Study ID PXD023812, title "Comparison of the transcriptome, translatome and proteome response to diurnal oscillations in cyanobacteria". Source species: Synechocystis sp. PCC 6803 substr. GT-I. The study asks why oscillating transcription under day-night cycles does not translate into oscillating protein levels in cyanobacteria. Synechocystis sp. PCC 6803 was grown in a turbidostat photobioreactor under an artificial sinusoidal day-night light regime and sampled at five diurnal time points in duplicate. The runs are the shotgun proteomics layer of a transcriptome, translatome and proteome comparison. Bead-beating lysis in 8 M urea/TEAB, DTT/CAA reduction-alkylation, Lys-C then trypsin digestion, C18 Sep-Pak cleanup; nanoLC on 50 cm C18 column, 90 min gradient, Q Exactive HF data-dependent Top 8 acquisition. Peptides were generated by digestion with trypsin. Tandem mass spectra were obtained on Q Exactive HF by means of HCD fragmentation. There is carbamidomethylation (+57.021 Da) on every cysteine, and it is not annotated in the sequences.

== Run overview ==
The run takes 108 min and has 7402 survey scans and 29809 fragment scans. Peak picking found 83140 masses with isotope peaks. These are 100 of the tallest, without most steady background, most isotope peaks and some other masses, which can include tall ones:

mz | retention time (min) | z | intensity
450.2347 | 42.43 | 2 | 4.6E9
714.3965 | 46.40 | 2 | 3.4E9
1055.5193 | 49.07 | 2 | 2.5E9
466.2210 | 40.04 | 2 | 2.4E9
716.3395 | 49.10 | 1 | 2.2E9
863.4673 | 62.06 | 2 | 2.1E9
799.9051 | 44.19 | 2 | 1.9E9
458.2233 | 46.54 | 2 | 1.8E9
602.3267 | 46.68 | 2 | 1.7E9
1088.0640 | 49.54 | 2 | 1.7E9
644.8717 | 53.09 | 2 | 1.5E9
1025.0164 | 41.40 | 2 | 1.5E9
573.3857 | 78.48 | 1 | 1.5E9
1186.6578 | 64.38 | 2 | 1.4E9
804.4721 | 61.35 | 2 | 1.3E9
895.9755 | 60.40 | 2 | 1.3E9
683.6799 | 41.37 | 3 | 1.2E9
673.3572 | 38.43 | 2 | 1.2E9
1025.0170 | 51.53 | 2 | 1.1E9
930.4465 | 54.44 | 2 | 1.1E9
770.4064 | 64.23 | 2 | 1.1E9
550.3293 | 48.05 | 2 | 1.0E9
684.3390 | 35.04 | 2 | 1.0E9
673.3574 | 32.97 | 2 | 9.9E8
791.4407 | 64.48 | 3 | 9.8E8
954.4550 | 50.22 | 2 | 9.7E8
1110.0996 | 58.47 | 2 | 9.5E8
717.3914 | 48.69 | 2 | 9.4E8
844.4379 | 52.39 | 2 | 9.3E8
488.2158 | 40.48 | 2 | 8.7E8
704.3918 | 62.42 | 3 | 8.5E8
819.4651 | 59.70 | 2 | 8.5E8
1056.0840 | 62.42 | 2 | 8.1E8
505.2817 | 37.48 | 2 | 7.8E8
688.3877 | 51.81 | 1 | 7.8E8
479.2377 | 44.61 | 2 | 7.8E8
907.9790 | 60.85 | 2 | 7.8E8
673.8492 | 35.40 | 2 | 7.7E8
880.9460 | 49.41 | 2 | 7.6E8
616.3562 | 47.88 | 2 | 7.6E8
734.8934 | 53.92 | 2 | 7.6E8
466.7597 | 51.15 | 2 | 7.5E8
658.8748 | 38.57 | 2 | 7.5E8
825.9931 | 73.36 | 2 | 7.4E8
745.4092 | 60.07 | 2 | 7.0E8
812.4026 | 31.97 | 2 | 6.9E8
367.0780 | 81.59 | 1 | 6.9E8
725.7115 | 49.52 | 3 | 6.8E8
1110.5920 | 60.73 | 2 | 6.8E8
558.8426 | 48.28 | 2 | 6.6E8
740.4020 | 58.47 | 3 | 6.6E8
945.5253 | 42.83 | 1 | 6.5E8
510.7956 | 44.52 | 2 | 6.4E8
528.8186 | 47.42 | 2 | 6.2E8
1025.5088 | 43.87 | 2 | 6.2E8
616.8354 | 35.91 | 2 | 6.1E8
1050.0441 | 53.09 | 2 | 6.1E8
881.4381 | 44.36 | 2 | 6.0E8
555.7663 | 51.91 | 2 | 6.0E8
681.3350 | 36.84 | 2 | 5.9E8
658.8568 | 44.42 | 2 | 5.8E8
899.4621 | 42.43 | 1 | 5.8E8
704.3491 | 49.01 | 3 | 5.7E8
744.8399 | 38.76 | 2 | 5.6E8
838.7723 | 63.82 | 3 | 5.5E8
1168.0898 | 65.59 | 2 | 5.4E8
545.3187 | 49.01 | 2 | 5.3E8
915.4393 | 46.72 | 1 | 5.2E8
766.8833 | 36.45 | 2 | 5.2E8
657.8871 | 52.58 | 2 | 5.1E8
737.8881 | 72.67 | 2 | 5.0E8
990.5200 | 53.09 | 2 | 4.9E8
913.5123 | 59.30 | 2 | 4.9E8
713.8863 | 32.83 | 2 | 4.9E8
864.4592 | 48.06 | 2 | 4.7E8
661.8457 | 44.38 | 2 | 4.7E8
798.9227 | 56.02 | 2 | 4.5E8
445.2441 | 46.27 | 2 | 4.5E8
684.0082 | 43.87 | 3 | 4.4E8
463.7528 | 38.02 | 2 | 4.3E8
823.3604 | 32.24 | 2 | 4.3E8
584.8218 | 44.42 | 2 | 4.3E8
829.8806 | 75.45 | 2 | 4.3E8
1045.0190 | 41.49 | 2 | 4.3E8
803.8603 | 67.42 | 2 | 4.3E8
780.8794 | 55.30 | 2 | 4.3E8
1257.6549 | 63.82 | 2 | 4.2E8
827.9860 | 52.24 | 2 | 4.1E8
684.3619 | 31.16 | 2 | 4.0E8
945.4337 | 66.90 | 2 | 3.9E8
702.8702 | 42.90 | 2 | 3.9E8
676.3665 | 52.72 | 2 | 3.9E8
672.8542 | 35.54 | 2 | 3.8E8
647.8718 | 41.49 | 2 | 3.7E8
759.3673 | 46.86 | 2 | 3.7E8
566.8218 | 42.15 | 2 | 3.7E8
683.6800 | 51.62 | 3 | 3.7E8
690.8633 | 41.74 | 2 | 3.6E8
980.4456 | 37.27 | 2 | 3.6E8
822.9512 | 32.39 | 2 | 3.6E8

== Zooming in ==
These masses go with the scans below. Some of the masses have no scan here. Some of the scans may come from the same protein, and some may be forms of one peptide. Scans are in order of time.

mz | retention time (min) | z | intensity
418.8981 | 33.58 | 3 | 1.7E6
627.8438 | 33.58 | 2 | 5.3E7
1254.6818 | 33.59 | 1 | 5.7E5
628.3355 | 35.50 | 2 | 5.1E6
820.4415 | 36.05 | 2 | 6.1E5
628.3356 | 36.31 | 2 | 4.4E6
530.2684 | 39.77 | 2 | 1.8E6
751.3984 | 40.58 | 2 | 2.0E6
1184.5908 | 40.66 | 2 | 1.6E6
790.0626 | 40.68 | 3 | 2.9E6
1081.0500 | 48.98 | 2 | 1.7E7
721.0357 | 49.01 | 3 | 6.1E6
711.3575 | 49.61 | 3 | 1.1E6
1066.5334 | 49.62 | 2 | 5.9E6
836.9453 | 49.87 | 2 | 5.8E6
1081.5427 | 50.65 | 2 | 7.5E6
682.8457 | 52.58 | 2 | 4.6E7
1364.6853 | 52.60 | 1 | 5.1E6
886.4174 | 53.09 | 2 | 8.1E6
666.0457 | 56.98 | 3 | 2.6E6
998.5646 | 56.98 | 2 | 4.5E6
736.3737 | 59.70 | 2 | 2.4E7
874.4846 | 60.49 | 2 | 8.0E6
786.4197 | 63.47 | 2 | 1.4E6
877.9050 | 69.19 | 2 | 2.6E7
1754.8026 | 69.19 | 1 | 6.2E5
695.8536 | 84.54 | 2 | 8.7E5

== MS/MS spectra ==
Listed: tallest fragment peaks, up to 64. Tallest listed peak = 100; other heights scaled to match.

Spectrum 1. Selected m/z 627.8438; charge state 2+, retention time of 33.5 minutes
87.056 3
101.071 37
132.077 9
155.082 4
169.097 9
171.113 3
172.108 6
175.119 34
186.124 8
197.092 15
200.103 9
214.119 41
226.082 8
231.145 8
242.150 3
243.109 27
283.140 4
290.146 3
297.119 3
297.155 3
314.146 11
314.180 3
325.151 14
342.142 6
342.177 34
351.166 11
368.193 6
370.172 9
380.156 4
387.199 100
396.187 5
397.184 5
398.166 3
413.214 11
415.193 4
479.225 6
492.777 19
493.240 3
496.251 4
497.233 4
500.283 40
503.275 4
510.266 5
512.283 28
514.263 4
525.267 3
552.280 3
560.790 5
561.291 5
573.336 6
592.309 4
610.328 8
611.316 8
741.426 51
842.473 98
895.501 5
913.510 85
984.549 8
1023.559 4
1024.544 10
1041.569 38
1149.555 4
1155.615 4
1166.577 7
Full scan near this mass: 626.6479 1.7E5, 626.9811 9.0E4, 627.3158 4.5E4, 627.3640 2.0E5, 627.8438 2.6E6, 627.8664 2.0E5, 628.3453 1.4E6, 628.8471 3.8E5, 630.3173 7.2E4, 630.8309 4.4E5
Top hit: VNQATLQIPDR (secure, 99%)
Peak labels: imm. N 87.056, imm. Q 101.071, internal-QA-CO 172.108, y1 175.119, a2 186.124, b2-NH3 197.092, internal-QA 200.103, b2 214.119, internal-LQ 242.150, internal-NQ 243.109, y2 290.146, internal-NQA 314.146, a3 314.180, b3-NH3 325.151, b3 342.177, y3-NH3 370.172, y3 387.199, b4-NH3 396.187, b4 413.214, internal-NQAT 415.193, b5-H2O 496.251, b5-NH3 497.233, y4 500.283, y9-H2O²⁺ 512.283, b5 514.263, y5-NH3 611.316, y6 741.426, y7 842.473, y8-H2O 895.501, y8 913.510, y9-H2O 1023.559, y9-NH3 1024.544, y9 1041.569, y10 1155.615

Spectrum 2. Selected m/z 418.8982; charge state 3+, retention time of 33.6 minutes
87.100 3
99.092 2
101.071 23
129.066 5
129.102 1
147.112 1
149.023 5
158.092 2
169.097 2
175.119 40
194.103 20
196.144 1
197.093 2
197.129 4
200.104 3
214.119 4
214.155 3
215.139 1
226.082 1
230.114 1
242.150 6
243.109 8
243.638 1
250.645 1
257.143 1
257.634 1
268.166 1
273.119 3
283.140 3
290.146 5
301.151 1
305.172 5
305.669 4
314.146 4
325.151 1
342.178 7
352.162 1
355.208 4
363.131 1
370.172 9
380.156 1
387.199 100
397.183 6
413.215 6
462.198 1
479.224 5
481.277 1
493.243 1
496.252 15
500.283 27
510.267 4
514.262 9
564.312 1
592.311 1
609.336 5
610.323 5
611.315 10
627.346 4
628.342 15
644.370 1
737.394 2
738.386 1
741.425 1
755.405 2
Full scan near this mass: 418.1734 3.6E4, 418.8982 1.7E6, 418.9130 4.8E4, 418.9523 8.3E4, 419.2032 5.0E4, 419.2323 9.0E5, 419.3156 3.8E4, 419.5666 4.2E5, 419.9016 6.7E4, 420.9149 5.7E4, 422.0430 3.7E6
Same neutral mass as scan 1, at another charge and at about the same time. Shared peaks include that scan's b3, b4, b5, y1, y2, y3, y4 and y6.
Top hit: VNQATLQIPDR (secure, 99%)
Peak labels: imm. Q 101.071, y1-NH3 158.092, y1 175.119, y3²⁺ 194.103, b2-NH3 197.093, internal-TL-H2O 197.129, internal-QA 200.104, b2 214.119, internal-LQ-CO 214.155, internal-TL 215.139, internal-LQ 242.150, internal-NQ 243.109, y4²⁺ 250.645, y2-NH3 273.119, internal-QAT-H2O 283.140, y2 290.146, internal-QAT 301.151, y5-H2O²⁺ 305.669, internal-NQA 314.146, b3-NH3 325.151, b3 342.178, y3-NH3 370.172, y3 387.199, b4 413.215, b5-H2O 496.252, y4 500.283, b5 514.262, b6-H2O 609.336, b6-NH3 610.323, y5-NH3 611.315, b6 627.346, y5 628.342, b7-H2O 737.394, b7-NH3 738.386, y6 741.425, b7 755.405

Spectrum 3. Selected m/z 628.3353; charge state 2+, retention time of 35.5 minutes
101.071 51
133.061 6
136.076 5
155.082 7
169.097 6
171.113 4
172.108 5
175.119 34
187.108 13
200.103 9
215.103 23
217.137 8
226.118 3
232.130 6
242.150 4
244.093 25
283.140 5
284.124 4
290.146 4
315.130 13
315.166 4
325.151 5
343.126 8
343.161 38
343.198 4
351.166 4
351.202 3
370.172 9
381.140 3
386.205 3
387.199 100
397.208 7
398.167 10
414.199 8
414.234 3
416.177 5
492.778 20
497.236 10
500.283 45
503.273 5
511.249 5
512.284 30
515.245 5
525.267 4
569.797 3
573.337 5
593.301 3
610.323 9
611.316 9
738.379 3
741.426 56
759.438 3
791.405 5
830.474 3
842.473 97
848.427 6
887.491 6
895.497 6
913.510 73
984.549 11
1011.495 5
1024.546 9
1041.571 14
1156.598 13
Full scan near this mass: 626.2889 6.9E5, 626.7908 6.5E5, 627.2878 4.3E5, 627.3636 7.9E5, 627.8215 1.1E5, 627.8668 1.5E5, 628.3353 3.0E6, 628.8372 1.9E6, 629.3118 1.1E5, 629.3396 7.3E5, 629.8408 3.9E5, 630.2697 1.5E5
Compared with scan 1, this peptide measures about 0.98 Da heavier. The peaks in common include that scan's y1, y2, y3, y4, y6, y7, y8 and y9. Moved by the same mass: scan 1's b2 to 215.103, b3 to 343.161, b4 to 414.199, b5 to 515.245, y10 to 1156.598.
Top hit: VN(+0.98)QATLQIPDR (secure, 99%)
Peak labels: imm. Q 101.071, internal-QA-CO 172.108, y1 175.119, a2 187.108, internal-QA 200.103, b2 215.103, internal-LQ 242.150, internal-N(+0.98)Q 244.093, y2 290.146, internal-N(+0.98)QA 315.130, a3 315.166, b3-H2O 325.151, b3 343.161, internal-TLQ 343.198, y3-NH3 370.172, a4 386.205, y3 387.199, b4 414.199, internal-QATL 414.234, internal-N(+0.98)QAT 416.177, b5-H2O 497.236, y4 500.283, y9-H2O²⁺ 512.284, b5 515.245, y10-H2O²⁺ 569.797, b6-H2O 610.323, y5-NH3 611.316, b7-H2O 738.379, y6 741.426, y7 842.473, y8-H2O 895.497, y8 913.510, y9-NH3 1024.546, y9 1041.571, y10 1156.598

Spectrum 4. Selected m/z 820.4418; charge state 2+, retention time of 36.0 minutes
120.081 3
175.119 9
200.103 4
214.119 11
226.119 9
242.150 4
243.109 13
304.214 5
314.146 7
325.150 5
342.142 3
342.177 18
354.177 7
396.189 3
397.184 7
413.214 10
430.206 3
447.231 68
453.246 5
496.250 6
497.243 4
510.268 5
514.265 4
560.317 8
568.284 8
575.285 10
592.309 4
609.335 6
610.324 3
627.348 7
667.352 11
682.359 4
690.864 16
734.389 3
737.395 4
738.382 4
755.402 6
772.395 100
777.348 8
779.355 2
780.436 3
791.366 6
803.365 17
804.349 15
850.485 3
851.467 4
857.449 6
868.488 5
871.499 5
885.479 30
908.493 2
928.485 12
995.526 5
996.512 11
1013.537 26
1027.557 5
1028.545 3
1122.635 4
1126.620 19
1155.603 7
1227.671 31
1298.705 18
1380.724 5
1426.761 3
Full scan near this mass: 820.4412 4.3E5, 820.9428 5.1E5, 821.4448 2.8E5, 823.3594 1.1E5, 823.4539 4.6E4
Compared with scan 1, the neutral mass is about 385.20 Da heavier. The peaks in common include scan 1's b2, b3, b4 and b5. Shifted by that mass: scan 1's y1 to 560.317 (y5 here), y3 to 772.395 (y7 here), y4 to 885.479 (y8 here), y6 to 1126.620 (y10 here), y7 to 1227.671 (y11 here).
Top hit: VNQATLQIPDRQAVS (secure, 99%)
Peak labels: internal-QA 200.103, b2 214.119, internal-LQ 242.150, internal-NQ 243.109, internal-NQA 314.146, b3-NH3 325.150, b3 342.177, b4-NH3 396.189, b4 413.214, b5-H2O 496.250, b5 514.265, y5 560.317, internal-PDRQA 568.284, b6-H2O 609.335, b6-NH3 610.324, b6 627.348, internal-PDRQAV 667.352, b7-H2O 737.395, b7-NH3 738.382, b7 755.402, y7 772.395, b8-H2O 850.485, b8-NH3 851.467, b8 868.488, y8 885.479, y9-H2O 995.526, y9-NH3 996.512, y9 1013.537, y10 1126.620, y11 1227.671, y12 1298.705, y13 1426.761

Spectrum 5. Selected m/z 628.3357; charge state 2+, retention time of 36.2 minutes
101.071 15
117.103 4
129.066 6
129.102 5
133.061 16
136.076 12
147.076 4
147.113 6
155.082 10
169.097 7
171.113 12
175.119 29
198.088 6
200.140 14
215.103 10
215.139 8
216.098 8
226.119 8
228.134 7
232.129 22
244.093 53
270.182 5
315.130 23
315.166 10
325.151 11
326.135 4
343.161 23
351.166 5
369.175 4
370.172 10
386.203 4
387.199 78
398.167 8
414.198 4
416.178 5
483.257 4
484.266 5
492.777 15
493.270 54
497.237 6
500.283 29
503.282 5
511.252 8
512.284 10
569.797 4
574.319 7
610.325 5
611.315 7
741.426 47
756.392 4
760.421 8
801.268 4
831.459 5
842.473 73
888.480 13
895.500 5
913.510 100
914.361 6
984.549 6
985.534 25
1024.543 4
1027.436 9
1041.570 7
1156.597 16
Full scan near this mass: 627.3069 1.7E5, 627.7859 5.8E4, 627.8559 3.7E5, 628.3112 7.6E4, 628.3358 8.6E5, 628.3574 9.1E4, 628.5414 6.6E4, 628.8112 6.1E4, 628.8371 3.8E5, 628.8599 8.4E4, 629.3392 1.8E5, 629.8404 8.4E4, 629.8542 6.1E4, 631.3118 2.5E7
Same precursor as scan 3. Shared peaks include that scan's y1, y3, y4, y6, y7, y8, y9 and y10.
Top hit: VN(+0.98)QATLQIPDR (secure, 99%)
Peak labels: imm. Q 101.071, y1 175.119, b2 215.103, internal-TL 215.139, internal-N(+0.98)Q-CO 216.098, internal-N(+0.98)Q 244.093, internal-N(+0.98)QA 315.130, a3 315.166, b3-H2O 325.151, b3-NH3 326.135, b3 343.161, y3-NH3 370.172, a4 386.203, y3 387.199, b4 414.198, internal-N(+0.98)QAT 416.178, y4-NH3 483.257, b5-H2O 497.237, y4 500.283, y9-H2O²⁺ 512.284, y10-H2O²⁺ 569.797, b6-H2O 610.325, y6 741.426, b7 756.392, y7 842.473, y8-H2O 895.500, y8 913.510, y9-NH3 1024.543, y9 1041.570, y10 1156.597

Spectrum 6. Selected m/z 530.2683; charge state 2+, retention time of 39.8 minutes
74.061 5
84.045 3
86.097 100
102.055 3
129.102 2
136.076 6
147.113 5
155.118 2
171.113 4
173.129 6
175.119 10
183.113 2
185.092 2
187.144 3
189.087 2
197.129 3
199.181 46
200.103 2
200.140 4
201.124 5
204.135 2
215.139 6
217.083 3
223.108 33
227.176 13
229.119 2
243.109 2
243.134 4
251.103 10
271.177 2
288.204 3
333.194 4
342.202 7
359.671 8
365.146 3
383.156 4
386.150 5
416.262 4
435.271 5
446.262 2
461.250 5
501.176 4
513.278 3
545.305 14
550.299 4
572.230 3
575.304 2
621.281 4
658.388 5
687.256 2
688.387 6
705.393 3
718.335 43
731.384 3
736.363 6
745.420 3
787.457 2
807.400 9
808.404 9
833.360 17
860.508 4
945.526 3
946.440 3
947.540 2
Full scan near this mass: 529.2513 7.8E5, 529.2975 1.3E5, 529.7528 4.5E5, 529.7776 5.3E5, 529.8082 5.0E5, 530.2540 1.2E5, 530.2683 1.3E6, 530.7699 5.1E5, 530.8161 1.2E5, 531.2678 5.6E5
Top hit: LLDPCGAWK (secure, 99%)
Peak labels: imm. L/I 86.097, y1-H2O 129.102, y1 147.113, a2 199.181, internal-LD-CO 201.124, b2 227.176, internal-LD 229.119, y2 333.194, b3 342.202, y6²⁺ 359.671, internal-PCGA 386.150, y4 461.250, internal-PCGAW 572.230, y5 621.281, y6 718.335, y7 833.360, y8 946.440
Likely also present: IGTVLELEGK/2 at m/z 529.81, with b2 171.113, y2 204.135, y4 446.262, y5 575.304, y6 688.387, y7 787.457, y9 945.526

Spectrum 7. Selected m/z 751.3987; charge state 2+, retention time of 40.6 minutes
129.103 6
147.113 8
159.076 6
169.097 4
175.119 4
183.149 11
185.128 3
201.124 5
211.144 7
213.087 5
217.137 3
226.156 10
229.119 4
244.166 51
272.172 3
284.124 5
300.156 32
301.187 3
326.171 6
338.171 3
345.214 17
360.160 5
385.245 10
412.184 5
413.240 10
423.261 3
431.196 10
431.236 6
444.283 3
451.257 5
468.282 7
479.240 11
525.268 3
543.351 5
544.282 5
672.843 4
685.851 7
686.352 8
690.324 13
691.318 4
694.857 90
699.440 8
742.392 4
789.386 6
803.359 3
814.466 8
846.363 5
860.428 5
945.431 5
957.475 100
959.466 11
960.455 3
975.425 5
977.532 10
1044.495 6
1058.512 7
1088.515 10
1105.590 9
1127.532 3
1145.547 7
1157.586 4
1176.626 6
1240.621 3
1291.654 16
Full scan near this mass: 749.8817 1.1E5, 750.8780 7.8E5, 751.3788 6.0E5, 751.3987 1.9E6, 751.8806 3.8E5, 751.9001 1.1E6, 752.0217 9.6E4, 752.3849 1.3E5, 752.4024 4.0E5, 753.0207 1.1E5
Top hit: LPN(+0.98)AQYN(+0.98)GVVVTPK (secure, 99%)
Peak labels: y1-H2O 129.103, y1 147.113, a2 183.149, internal-VT 201.124, b2 211.144, internal-PN(+0.98) 213.087, y2-H2O 226.156, y2 244.166, internal-PN(+0.98)A 284.124, b3 326.171, y3 345.214, internal-PN(+0.98)AQ 412.184, y4 444.283, b5 525.268, y5 543.351, y13-H2O²⁺ 685.851, y13-H2O²⁺ isotope 686.352, y13²⁺ 694.857, y7 699.440, prec-H2O²⁺ 742.392, b7 803.359, y8 814.466, y9 977.532, b10 1058.512, y10 1105.590, b11 1157.586, y11 1176.626, b12-H2O 1240.621, y12 1291.654

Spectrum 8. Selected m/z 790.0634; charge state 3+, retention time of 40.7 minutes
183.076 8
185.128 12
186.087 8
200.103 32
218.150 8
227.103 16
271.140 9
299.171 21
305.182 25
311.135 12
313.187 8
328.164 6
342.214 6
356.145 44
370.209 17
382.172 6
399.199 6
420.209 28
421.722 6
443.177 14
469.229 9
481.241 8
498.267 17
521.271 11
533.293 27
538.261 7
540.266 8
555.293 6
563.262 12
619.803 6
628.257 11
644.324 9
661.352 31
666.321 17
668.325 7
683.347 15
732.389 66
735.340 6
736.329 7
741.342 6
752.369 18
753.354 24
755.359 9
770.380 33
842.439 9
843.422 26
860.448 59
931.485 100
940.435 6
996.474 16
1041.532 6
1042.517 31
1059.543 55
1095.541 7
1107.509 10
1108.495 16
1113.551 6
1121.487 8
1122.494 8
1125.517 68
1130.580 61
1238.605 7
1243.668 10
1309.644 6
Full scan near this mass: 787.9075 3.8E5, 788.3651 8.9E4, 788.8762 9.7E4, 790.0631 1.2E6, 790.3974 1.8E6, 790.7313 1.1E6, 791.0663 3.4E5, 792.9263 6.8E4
Top hit: LANAQGGASPEEIAQAQAQLDSAK (secure, 99%)
Peak labels: b2 185.128, internal-AN 186.087, internal-AQ 200.103, y2 218.150, internal-PE 227.103, internal-AQA 271.140, b3 299.171, y3 305.182, internal-IAQ 313.187, internal-QAQ 328.164, a4 342.214, internal-PEE 356.145, b4 370.209, internal-AQAQ 399.199, y4 420.209, y8-H2O²⁺ 421.722, internal-SPEE 443.177, internal-PEEI 469.229, b5-NH3 481.241, b5 498.267, y10-H2O²⁺ 521.271, y5 533.293, b6-NH3 538.261, internal-PEEIA 540.266, b6 555.293, y6-NH3 644.324, y6 661.352, b8-NH3 666.321, internal-PEEIAQ 668.325, b8 683.347, y7 732.389, b9-H2O 752.369, b9-NH3 753.354, b9 770.380, y8-H2O 842.439, y16²⁺ 843.422, y8 860.448, y9 931.485, b11 996.474, y10-H2O 1041.532, y10-NH3 1042.517, y10 1059.543, b12-H2O 1107.509, b12-NH3 1108.495, y11-NH3 1113.551, b12 1125.517, y11 1130.580, b13 1238.605, y12 1243.668, b14 1309.644

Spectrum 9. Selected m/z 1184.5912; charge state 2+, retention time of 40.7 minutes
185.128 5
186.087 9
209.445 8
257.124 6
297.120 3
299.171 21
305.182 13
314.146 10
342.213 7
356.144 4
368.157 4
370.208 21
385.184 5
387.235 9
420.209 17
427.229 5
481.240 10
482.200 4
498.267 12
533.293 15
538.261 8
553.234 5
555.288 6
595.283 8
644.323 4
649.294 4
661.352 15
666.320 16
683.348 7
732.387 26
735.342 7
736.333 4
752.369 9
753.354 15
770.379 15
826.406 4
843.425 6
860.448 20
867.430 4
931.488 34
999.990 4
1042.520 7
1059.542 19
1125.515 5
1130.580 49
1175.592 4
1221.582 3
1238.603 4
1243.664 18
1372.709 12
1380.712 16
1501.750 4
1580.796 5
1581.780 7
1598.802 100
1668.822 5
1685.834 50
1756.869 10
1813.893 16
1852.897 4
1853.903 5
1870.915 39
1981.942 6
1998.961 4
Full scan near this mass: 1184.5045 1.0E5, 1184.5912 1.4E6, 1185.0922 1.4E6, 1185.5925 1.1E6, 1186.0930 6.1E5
Same neutral mass as scan 8, in a different charge state and at about the same time. The peaks in common include scan 8's y6, y7, y8, y9, y10, y11, y12 and y16²⁺.
Top hit: LANAQGGASPEEIAQAQAQLDSAK (secure, 99%)
Peak labels: b2 185.128, internal-AN 186.087, internal-ANA 257.124, b3 299.171, y3 305.182, internal-NAQ 314.146, a4 342.213, internal-PEE 356.144, b4 370.208, internal-ANAQ 385.184, y4 420.209, b5-NH3 481.240, b5 498.267, y5 533.293, b6-NH3 538.261, b6 555.288, b7-NH3 595.283, y6-NH3 644.323, y6 661.352, b8-NH3 666.320, b8 683.348, y7 732.387, b9-H2O 752.369, b9-NH3 753.354, b9 770.379, y16²⁺ 843.425, y8 860.448, b10 867.430, y9 931.488, y20²⁺ 999.990, y10-NH3 1042.520, y10 1059.542, b12 1125.515, y11 1130.580, prec-H2O²⁺ 1175.592, b13-NH3 1221.582, b13 1238.603, y12 1243.664, y13 1372.709, y14 1501.750, y15-H2O 1580.796, y15-NH3 1581.780, y15 1598.802, y16 1685.834, y17 1756.869, y18 1813.893, y19-H2O 1852.897, y19-NH3 1853.903, y19 1870.915, y20-NH3 1981.942, y20 1998.961

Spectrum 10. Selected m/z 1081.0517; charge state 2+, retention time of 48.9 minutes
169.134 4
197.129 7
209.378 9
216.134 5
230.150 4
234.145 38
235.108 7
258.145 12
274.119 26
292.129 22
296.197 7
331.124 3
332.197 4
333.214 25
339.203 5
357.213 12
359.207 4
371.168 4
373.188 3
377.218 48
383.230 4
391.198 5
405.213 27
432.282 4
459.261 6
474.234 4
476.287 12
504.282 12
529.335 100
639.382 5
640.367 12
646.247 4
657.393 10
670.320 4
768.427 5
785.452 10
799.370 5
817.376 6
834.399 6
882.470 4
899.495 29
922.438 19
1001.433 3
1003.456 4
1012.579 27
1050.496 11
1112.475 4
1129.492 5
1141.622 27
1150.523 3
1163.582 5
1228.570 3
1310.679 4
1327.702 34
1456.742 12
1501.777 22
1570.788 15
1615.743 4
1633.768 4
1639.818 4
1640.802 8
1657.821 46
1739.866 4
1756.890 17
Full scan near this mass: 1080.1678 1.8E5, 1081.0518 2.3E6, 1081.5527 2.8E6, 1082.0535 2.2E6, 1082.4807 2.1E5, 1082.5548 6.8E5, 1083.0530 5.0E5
Top hit: FSGIVSNEWELNQQPVVSK (secure, 99%)
Peak labels: internal-PV-CO 169.134, internal-PV 197.129, y2-H2O 216.134, y2 234.145, b2 235.108, internal-SGI 258.145, b3-H2O 274.119, b3 292.129, internal-PVV 296.197, internal-SNE 331.124, y3 333.214, internal-SGIV 357.213, internal-NQQ 371.168, a4 377.218, internal-PVVS 383.230, b4 405.213, y4 432.282, a5 476.287, b5 504.282, y5 529.335, y6-H2O 639.382, y6-NH3 640.367, y6 657.393, y7-NH3 768.427, y7 785.452, b8-NH3 817.376, b8 834.399, y8-NH3 882.470, y8 899.495, b9-NH3 1003.456, y9 1012.579, y10 1141.622, y11-NH3 1310.679, y11 1327.702, y12 1456.742, y13 1570.788, b14-NH3 1615.743, y14-H2O 1639.818, y14-NH3 1640.802, y14 1657.821, y15-NH3 1739.866, y15 1756.890

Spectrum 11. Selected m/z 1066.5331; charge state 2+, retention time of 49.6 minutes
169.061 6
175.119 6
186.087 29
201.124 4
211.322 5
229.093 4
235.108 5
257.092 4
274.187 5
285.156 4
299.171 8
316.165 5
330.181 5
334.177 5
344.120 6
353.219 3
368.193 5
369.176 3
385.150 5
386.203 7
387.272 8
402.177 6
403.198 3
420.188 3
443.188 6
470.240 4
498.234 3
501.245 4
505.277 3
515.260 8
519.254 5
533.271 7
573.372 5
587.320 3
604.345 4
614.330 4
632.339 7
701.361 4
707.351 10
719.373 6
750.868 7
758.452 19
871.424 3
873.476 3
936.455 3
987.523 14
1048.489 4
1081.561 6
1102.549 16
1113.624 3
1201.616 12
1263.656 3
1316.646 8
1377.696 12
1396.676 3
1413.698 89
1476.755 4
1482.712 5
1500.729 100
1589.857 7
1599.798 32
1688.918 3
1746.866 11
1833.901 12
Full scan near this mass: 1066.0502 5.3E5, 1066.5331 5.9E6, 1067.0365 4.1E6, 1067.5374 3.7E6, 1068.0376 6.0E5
Top hit: GQISFVSPDVDNDGQSVLVR (secure, 99%)
Peak labels: b2-NH3 169.061, y1 175.119, b2 186.087, internal-IS 201.124, internal-SF 235.108, y2 274.187, b3 299.171, internal-SFV-H2O 316.165, internal-SFV 334.177, b4-H2O 368.193, b4-NH3 369.176, b4 386.203, y3 387.272, a5 505.277, b5-H2O 515.260, b5 533.271, y5 573.372, a6 604.345, b6-H2O 614.330, b6 632.339, b7-H2O 701.361, y13²⁺ 707.351, b7 719.373, y14²⁺ 750.868, y7 758.452, y8 873.476, y9 987.523, y10 1102.549, y11 1201.616, y12 1316.646, y13-NH3 1396.676, y13 1413.698, y14-H2O 1482.712, y14 1500.729, y15 1599.798, y16 1746.866, y17 1833.901

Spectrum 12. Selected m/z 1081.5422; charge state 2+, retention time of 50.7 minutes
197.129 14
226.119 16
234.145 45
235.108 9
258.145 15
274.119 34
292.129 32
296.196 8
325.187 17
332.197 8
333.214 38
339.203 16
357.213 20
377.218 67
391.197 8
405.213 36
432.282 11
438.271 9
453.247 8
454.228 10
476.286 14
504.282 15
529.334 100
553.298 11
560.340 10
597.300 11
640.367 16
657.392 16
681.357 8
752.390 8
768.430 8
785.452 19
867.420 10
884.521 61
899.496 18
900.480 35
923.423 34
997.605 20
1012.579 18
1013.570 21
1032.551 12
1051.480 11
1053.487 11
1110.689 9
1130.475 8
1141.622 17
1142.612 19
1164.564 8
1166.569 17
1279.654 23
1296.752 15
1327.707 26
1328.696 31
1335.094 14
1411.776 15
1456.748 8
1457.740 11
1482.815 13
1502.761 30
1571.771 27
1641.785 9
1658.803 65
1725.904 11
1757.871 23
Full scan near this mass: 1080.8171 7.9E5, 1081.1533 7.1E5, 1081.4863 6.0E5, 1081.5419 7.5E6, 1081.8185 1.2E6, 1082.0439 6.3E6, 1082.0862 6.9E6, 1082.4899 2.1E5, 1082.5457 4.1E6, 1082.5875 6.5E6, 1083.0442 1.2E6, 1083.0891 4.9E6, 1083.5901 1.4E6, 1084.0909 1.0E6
Compared with scan 10, this peptide measures about 0.98 Da heavier. Shared peaks include scan 10's y5, y6, y7, y8, y9, y10, y11 and y12. Moved by the same mass: scan 10's y13 to 1571.771, y14 to 1658.803, y15 to 1757.871.
Top hit: FSGIVSN(+0.98)EWELNQQPVVSK (favoured, 70%) or FSGIVSNEWELN(+0.98)QQPVVSK (outside chance, 25%)
Peak labels under the best match: internal-PV 197.129, internal-QP 226.119, y2 234.145, b2 235.108, internal-SGI 258.145, b3-H2O 274.119, b3 292.129, internal-PVV 296.196, internal-QPV 325.187, y3 333.214, internal-SGIV 357.213, a4 377.218, b4 405.213, y4 432.282, internal-QQPV 453.247, a5 476.286, b5 504.282, y5 529.334, y6-NH3 640.367, y6 657.392, y7-NH3 768.430, y7 785.452, y8 899.496, y9 1012.579, y10 1141.622, y11 1327.707, y12 1456.748, y12 isotope 1457.740, y13 1571.771, y14-NH3 1641.785, y14 1658.803, y15 1757.871

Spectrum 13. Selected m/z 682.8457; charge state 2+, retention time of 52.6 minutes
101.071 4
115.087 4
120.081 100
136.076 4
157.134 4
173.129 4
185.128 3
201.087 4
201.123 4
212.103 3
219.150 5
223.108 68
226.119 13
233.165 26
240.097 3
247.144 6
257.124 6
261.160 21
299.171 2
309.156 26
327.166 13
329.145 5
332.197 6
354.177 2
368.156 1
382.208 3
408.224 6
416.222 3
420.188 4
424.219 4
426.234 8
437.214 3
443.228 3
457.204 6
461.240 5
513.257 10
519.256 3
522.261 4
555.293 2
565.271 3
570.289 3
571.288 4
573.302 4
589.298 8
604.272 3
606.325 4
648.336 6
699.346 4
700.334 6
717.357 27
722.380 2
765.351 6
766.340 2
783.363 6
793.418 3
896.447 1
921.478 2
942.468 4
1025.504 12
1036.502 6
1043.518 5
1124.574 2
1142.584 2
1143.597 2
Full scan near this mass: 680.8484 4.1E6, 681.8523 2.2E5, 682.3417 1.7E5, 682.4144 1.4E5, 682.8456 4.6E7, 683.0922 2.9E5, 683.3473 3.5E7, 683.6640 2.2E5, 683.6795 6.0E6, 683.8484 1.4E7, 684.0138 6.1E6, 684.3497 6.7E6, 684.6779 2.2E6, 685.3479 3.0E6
Top hit: FLAEQQPQTVFG (secure, 99%)
Peak labels: imm. Q 101.071, imm. F 120.081, internal-LA-CO 157.134, internal-TV-CO 173.129, internal-LA 185.128, internal-AE 201.087, internal-TV 201.123, internal-VF-CO 219.150, y2 223.108, internal-QP 226.119, a2 233.165, internal-VF 247.144, internal-QQ 257.124, b2 261.160, internal-PQT-H2O 309.156, internal-PQT 327.166, internal-AEQ 329.145, b3 332.197, internal-QQP 354.177, internal-PQTV 426.234, b4-H2O 443.228, internal-AEQQ 457.204, b4 461.240, b5-H2O 571.288, internal-PQTVF 573.302, b5 589.298, y6 648.336, b6-H2O 699.346, b6-NH3 700.334, b6 717.357, b8 942.468, b9-H2O 1025.504, b9 1043.518, b10-H2O 1124.574, b10 1142.584, b10 isotope 1143.597

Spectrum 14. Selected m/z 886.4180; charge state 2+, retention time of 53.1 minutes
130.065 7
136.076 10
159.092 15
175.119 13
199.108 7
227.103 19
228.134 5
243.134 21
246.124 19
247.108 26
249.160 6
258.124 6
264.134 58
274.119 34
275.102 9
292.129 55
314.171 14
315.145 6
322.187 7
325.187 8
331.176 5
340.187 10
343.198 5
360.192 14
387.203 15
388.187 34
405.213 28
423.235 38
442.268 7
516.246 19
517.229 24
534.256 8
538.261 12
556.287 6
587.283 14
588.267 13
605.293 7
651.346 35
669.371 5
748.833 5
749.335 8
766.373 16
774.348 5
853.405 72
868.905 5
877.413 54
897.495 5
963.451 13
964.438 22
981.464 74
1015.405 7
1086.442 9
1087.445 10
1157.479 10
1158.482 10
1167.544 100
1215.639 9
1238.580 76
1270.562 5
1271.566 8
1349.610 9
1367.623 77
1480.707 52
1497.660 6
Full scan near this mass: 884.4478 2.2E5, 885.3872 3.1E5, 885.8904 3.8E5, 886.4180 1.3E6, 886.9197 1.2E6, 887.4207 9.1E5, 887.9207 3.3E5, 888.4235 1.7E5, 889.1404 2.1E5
Top hit: QYIEAWQSDLDTFR (secure, 99%)
Peak labels: imm. Y 136.076, imm. W 159.092, y1 175.119, internal-IE 243.134, internal-AW 258.124, a2 264.134, b2-H2O 274.119, b2-NH3 275.102, b2 292.129, internal-IEA 314.171, internal-WQ 315.145, y2 322.187, b3-H2O 387.203, b3-NH3 388.187, b3 405.213, y3 423.235, b4-H2O 516.246, b4-NH3 517.229, b4 534.256, y4 538.261, b5-H2O 587.283, b5-NH3 588.267, b5 605.293, y5 651.346, y6 766.373, b6-NH3 774.348, y7 853.405, prec-H2O²⁺ 877.413, y8-H2O 963.451, y8-NH3 964.438, y8 981.464, y9 1167.544, y10 1238.580, b11 1349.610, y11 1367.623, y12 1480.707

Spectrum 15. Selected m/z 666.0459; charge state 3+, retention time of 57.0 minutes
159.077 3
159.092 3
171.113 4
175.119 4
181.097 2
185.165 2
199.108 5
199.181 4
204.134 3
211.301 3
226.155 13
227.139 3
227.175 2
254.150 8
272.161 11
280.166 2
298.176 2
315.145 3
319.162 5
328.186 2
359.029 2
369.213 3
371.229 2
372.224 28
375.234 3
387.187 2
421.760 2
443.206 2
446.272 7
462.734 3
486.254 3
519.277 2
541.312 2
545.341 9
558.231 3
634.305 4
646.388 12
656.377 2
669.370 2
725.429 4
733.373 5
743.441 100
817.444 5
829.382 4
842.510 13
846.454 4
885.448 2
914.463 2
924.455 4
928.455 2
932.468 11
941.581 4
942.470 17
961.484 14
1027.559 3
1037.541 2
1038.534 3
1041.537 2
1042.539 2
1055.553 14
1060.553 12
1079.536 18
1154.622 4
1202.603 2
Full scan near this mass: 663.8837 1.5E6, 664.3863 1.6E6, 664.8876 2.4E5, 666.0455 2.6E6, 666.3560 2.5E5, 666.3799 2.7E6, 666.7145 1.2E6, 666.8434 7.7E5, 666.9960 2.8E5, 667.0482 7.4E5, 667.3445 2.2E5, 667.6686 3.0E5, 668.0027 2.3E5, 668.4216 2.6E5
Top hit: IIWQQDTGLVVPTVAVTR (secure, 99%)
Peak labels: internal-TG 159.077, imm. W 159.092, internal-GL 171.113, y1 175.119, internal-PT-H2O 181.097, internal-PT 199.108, a2 199.181, b2 227.175, internal-TGL-H2O 254.150, internal-TGL 272.161, internal-VPT-H2O 280.166, internal-VPT 298.176, internal-WQ 315.145, internal-PTVA 369.213, internal-TGLV 371.229, y7²⁺ 372.224, y3 375.234, internal-DTGL 387.187, y8²⁺ 421.760, internal-WQQ 443.206, y4 446.272, b4 541.312, y5 545.341, internal-WQQD 558.231, y6 646.388, b5 669.370, y7-H2O 725.429, y7 743.441, y8 842.510, b7 885.448, b8-H2O 924.455, y9 941.581, b8 942.470, a9 1027.559, b9-H2O 1037.541, b9-NH3 1038.534, b9 1055.553, b10 1154.622

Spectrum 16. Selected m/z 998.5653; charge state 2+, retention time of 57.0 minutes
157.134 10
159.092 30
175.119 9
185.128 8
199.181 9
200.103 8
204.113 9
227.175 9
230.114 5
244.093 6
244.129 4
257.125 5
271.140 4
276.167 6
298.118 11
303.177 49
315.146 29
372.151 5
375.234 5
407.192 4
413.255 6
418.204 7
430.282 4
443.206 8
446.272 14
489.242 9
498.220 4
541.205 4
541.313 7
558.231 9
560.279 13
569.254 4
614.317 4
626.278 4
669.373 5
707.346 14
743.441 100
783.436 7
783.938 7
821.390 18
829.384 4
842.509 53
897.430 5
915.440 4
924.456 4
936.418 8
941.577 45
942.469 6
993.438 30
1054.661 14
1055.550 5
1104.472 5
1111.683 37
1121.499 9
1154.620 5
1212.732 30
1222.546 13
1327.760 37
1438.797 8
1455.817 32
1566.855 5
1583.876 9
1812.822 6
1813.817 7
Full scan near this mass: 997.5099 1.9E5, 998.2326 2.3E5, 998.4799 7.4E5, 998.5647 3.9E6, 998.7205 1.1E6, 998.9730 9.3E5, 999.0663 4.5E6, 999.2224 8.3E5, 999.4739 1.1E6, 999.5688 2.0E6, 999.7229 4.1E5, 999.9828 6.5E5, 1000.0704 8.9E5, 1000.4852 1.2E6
Same neutral mass as scan 15, in a different charge state and at about the same time. The peaks in common include scan 15's b9, b10, y1, y3, y4, y7, y8 and y9.
Top hit: IIWQQDTGLVVPTVAVTR (secure, 99%)
Peak labels: imm. W 159.092, y1 175.119, a2 199.181, b2 227.175, internal-QD 244.093, internal-QQ 257.125, y2 276.167, internal-WQ 315.146, internal-QQD 372.151, y3 375.234, b3 413.255, internal-WQQ 443.206, y4 446.272, b4 541.313, internal-WQQD 558.231, b5 669.373, y7 743.441, y15-H2O²⁺ 783.436, y15-H2O²⁺ isotope 783.938, y8 842.509, b8-H2O 924.456, y9 941.577, b8 942.469, y10 1054.661, b9 1055.550, y11 1111.683, b10 1154.620, y12 1212.732, y13 1327.760, y14-NH3 1438.797, y14 1455.817, y15-NH3 1566.855, y15 1583.876

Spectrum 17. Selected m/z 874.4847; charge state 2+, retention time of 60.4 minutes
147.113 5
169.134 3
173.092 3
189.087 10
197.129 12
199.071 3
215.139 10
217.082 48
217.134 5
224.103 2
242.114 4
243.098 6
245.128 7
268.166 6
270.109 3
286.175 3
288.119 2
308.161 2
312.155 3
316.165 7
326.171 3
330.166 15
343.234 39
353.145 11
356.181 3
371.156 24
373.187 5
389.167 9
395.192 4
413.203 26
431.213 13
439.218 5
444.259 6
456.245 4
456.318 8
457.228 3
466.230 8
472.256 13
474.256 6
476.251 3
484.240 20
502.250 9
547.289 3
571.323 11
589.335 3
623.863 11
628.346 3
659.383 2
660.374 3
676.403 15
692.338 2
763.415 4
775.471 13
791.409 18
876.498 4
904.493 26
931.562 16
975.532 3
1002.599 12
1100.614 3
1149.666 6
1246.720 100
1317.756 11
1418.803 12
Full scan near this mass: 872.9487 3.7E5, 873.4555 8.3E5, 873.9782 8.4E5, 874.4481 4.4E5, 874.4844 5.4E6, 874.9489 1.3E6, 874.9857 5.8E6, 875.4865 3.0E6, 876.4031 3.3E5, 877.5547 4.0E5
Top hit: SEITAPFAGVVGYIPVK (secure, 99%)
Peak labels: y1 147.113, internal-PV-CO 169.134, internal-TA 173.092, a2 189.087, internal-PV 197.129, b2-H2O 199.071, internal-IT 215.139, b2 217.082, internal-PF-CO 217.134, internal-PF 245.128, internal-ITA-H2O 268.166, internal-ITA 286.175, b3-H2O 312.155, internal-APF 316.165, b3 330.166, y3 343.234, internal-PFAG 373.187, b4-H2O 413.203, b4 431.213, y4 456.318, internal-PFAGV 472.256, a5 474.256, b5-H2O 484.240, b5 502.250, internal-PFAGVV 571.323, y12²⁺ 623.863, y13²⁺ 659.383, y6 676.403, y7 775.471, y9 931.562, y10 1002.599, y11 1149.666, y12 1246.720, y13 1317.756, y14 1418.803

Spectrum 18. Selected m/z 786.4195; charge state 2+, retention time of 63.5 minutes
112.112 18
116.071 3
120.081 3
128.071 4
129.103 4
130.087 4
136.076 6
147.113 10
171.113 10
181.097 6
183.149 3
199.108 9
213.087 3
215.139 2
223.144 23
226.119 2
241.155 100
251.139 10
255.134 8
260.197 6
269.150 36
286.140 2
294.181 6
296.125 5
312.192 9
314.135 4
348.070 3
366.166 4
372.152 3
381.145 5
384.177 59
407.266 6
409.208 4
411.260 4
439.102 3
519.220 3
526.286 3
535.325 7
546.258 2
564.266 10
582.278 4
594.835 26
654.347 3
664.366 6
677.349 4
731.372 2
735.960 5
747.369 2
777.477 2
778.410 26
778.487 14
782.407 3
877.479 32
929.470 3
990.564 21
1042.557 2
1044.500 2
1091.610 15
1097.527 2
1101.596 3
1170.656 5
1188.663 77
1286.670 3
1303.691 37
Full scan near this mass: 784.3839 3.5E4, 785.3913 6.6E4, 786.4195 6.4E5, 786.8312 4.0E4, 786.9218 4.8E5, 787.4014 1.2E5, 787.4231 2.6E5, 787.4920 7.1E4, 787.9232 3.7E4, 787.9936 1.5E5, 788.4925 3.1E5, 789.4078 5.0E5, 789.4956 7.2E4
Top hit: (+26.02)-ELDPTLVNEQFLK (favoured, 80%)
Peak labels: imm. F 120.081, a1 128.071, y1-H2O 129.103, y1-NH3 130.087, y1 147.113, internal-PT-CO 171.113, internal-PT-H2O 181.097, internal-PT 199.108, internal-DP 213.087, internal-TL 215.139, a2 241.155, b2-H2O 251.139, y2 260.197, b2 269.150, internal-PTL-H2O 294.181, internal-DPT-H2O 296.125, internal-PTL 312.192, internal-DPT 314.135, b3-H2O 366.166, internal-NEQ 372.152, b3 384.177, y3 407.266, internal-PTLV 411.260, internal-NEQF 519.220, y4 535.325, b5-H2O 564.266, b5 582.278, y10²⁺ 594.835, internal-PTLVNE 654.347, y5 664.366, b6-H2O 677.349, y6 778.410, y7 877.479, y8 990.564, y9 1091.610, y10-H2O 1170.656, y10 1188.663, y11-NH3 1286.670, y11 1303.691

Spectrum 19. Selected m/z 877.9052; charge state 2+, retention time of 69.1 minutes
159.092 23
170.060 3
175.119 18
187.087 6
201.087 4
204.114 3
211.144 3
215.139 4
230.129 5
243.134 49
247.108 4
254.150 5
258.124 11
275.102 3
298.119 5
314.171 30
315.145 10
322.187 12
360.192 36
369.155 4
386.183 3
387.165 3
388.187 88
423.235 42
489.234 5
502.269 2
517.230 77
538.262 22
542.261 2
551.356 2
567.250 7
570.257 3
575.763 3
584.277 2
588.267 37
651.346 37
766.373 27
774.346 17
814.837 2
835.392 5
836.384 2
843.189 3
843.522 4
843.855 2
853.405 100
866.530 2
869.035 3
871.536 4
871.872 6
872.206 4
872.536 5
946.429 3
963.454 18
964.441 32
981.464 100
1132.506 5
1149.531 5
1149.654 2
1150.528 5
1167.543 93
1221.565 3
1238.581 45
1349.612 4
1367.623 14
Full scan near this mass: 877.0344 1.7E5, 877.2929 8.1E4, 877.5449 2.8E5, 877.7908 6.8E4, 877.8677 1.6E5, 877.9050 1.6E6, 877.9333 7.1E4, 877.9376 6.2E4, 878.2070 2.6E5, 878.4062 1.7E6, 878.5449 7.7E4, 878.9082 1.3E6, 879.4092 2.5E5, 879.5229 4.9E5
Against scan 14, the neutral mass is about 17.03 Da lighter. Shared peaks include scan 14's y4, y5, y6, y7, y8, y9, y10 and y11. Moved by the same mass: that scan's b2 to 275.102, b3 to 388.187, b4 to 517.230, b5 to 588.267.
Top hit: (-17.03)-QYIEAWQSDLDTFR (secure, 99%)
Peak labels: imm. W 159.092, y1 175.119, internal-EA 201.087, internal-IE-CO 215.139, internal-AW-CO 230.129, internal-IE 243.134, a2 247.108, internal-AW 258.124, b2 275.102, internal-IEA 314.171, internal-WQ 315.145, y2 322.187, a3 360.192, internal-EAW-H2O 369.155, internal-AWQ 386.183, internal-EAW 387.165, b3 388.187, y3 423.235, a4 489.234, b4 517.230, y4 538.262, b5-H2O 570.257, y9-NH3²⁺ 575.763, y9²⁺ 584.277, b5 588.267, y5 651.346, y6 766.373, b6 774.346, y7-H2O 835.392, y7-NH3 836.384, y7 853.405, y8-H2O 963.454, y8-NH3 964.441, y8 981.464, y9-H2O 1149.531, y9-H2O isotope 1150.528, y9 1167.543, y10 1238.581, y11-H2O 1349.612, y11 1367.623

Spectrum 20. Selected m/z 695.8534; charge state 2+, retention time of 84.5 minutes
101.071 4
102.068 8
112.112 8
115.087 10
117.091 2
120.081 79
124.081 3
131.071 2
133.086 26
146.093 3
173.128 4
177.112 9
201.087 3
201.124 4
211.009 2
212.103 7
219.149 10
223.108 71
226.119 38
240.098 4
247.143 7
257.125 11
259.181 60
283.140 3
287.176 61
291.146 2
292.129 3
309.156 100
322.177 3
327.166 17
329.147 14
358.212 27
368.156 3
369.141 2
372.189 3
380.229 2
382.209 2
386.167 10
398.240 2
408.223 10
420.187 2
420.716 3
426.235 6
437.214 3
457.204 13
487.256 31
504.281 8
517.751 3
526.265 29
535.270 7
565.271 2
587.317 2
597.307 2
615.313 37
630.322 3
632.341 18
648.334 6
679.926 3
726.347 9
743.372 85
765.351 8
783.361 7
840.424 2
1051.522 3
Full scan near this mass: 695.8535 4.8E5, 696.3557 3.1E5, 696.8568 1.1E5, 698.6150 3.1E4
Compared with scan 13, the neutral mass is about 26.02 Da heavier. Shared peaks include that scan's y2 and y6. Shifted by that mass: scan 13's b2 to 287.176, b3 to 358.212, b4 to 487.256, b5 to 615.313, b6 to 743.372.
Top hit: (+26.02)-FLAEQQPQTVFG (probable, 85%)
Peak labels: imm. Q 101.071, imm. F 120.081, internal-TV-CO 173.128, internal-AE 201.087, internal-TV 201.124, internal-VF-CO 219.149, y2 223.108, internal-QP 226.119, internal-VF 247.143, internal-QQ 257.125, a2 259.181, b2 287.176, internal-PQT-H2O 309.156, y3 322.177, internal-PQT 327.166, internal-AEQ 329.147, b3 358.212, internal-EQQ-H2O 368.156, internal-EQQ 386.167, internal-PQTV 426.235, internal-AEQQ 457.204, b4 487.256, a5 587.317, b5-H2O 597.307, b5 615.313, y6-H2O 630.322, y6 648.334, b6-NH3 726.347, b6 743.372, b7 840.424, b9-H2O 1051.522

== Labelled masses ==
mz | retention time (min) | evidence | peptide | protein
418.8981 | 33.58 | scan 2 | VNQATLQIPDR | Slr0552 protein (Q55514)
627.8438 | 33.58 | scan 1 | VNQATLQIPDR | Slr0552 protein (Q55514)
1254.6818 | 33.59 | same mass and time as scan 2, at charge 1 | VNQATLQIPDR | Slr0552 protein (Q55514)
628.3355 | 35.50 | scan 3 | VN(+0.98)QATLQIPDR | Slr0552 protein (Q55514)
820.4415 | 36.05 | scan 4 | VNQATLQIPDRQAVS | Slr0552 protein (Q55514)
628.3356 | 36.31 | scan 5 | VN(+0.98)QATLQIPDR | Slr0552 protein (Q55514)
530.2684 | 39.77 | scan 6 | LLDPCGAWK | Sll0236 protein (P73902)
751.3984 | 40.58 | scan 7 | LPN(+0.98)AQYN(+0.98)GVVVTPK | Slr0552 protein (Q55514)
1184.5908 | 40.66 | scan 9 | LANAQGGASPEEIAQAQAQLDSAK | Sll1053 protein (P72647)
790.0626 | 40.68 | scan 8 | LANAQGGASPEEIAQAQAQLDSAK | Sll1053 protein (P72647)
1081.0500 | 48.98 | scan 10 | FSGIVSNEWELNQQPVVSK | Slr0552 protein (Q55514)
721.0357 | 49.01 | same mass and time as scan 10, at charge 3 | FSGIVSNEWELNQQPVVSK | Slr0552 protein (Q55514)
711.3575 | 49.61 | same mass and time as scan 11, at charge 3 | GQISFVSPDVDNDGQSVLVR | Sll1053 protein (P72647)
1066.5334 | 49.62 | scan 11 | GQISFVSPDVDNDGQSVLVR | Sll1053 protein (P72647)
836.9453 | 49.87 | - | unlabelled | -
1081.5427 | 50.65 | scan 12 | FSGIVSN(+0.98)EWELNQQPVVSK (site uncertain) | Slr0552 protein (Q55514)
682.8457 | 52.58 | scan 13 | FLAEQQPQTVFG | Slr0552 protein (Q55514)
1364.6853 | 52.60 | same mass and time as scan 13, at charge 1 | FLAEQQPQTVFG | Slr0552 protein (Q55514)
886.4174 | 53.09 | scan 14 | QYIEAWQSDLDTFR | Slr0552 protein (Q55514)
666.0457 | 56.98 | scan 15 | IIWQQDTGLVVPTVAVTR | Sll1053 protein (P72647)
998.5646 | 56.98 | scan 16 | IIWQQDTGLVVPTVAVTR | Sll1053 protein (P72647)
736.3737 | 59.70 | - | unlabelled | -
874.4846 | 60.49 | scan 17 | SEITAPFAGVVGYIPVK | Sll1053 protein (P72647)
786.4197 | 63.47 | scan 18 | (+26.02)-ELDPTLVNEQFLK (uncertain) | Slr0552 protein (Q55514), if the peptide is right
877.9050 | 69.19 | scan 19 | (-17.03)-QYIEAWQSDLDTFR | Slr0552 protein (Q55514)
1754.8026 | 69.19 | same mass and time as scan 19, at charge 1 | (-17.03)-QYIEAWQSDLDTFR | Slr0552 protein (Q55514)
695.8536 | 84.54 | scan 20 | (+26.02)-FLAEQQPQTVFG | Slr0552 protein (Q55514)

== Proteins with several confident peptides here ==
- Scans 1, 2, 3, 4, 5, 7, 10, 12, 13, 14, 19 and 20: 6 peptides of Slr0552 protein (slr0552, Q55514). These scans cover residues 42-60, 107-120, 173-187, 213-226 and 233-244 of its 244 residues. Scan 18 may belong here too.
- Scans 8, 9, 11, 15, 16 and 17: 4 peptides of Sll1053 protein (sll1053, P72647). These scans cover residues 184-207, 316-332, 385-404 and 424-441 of its 520 residues.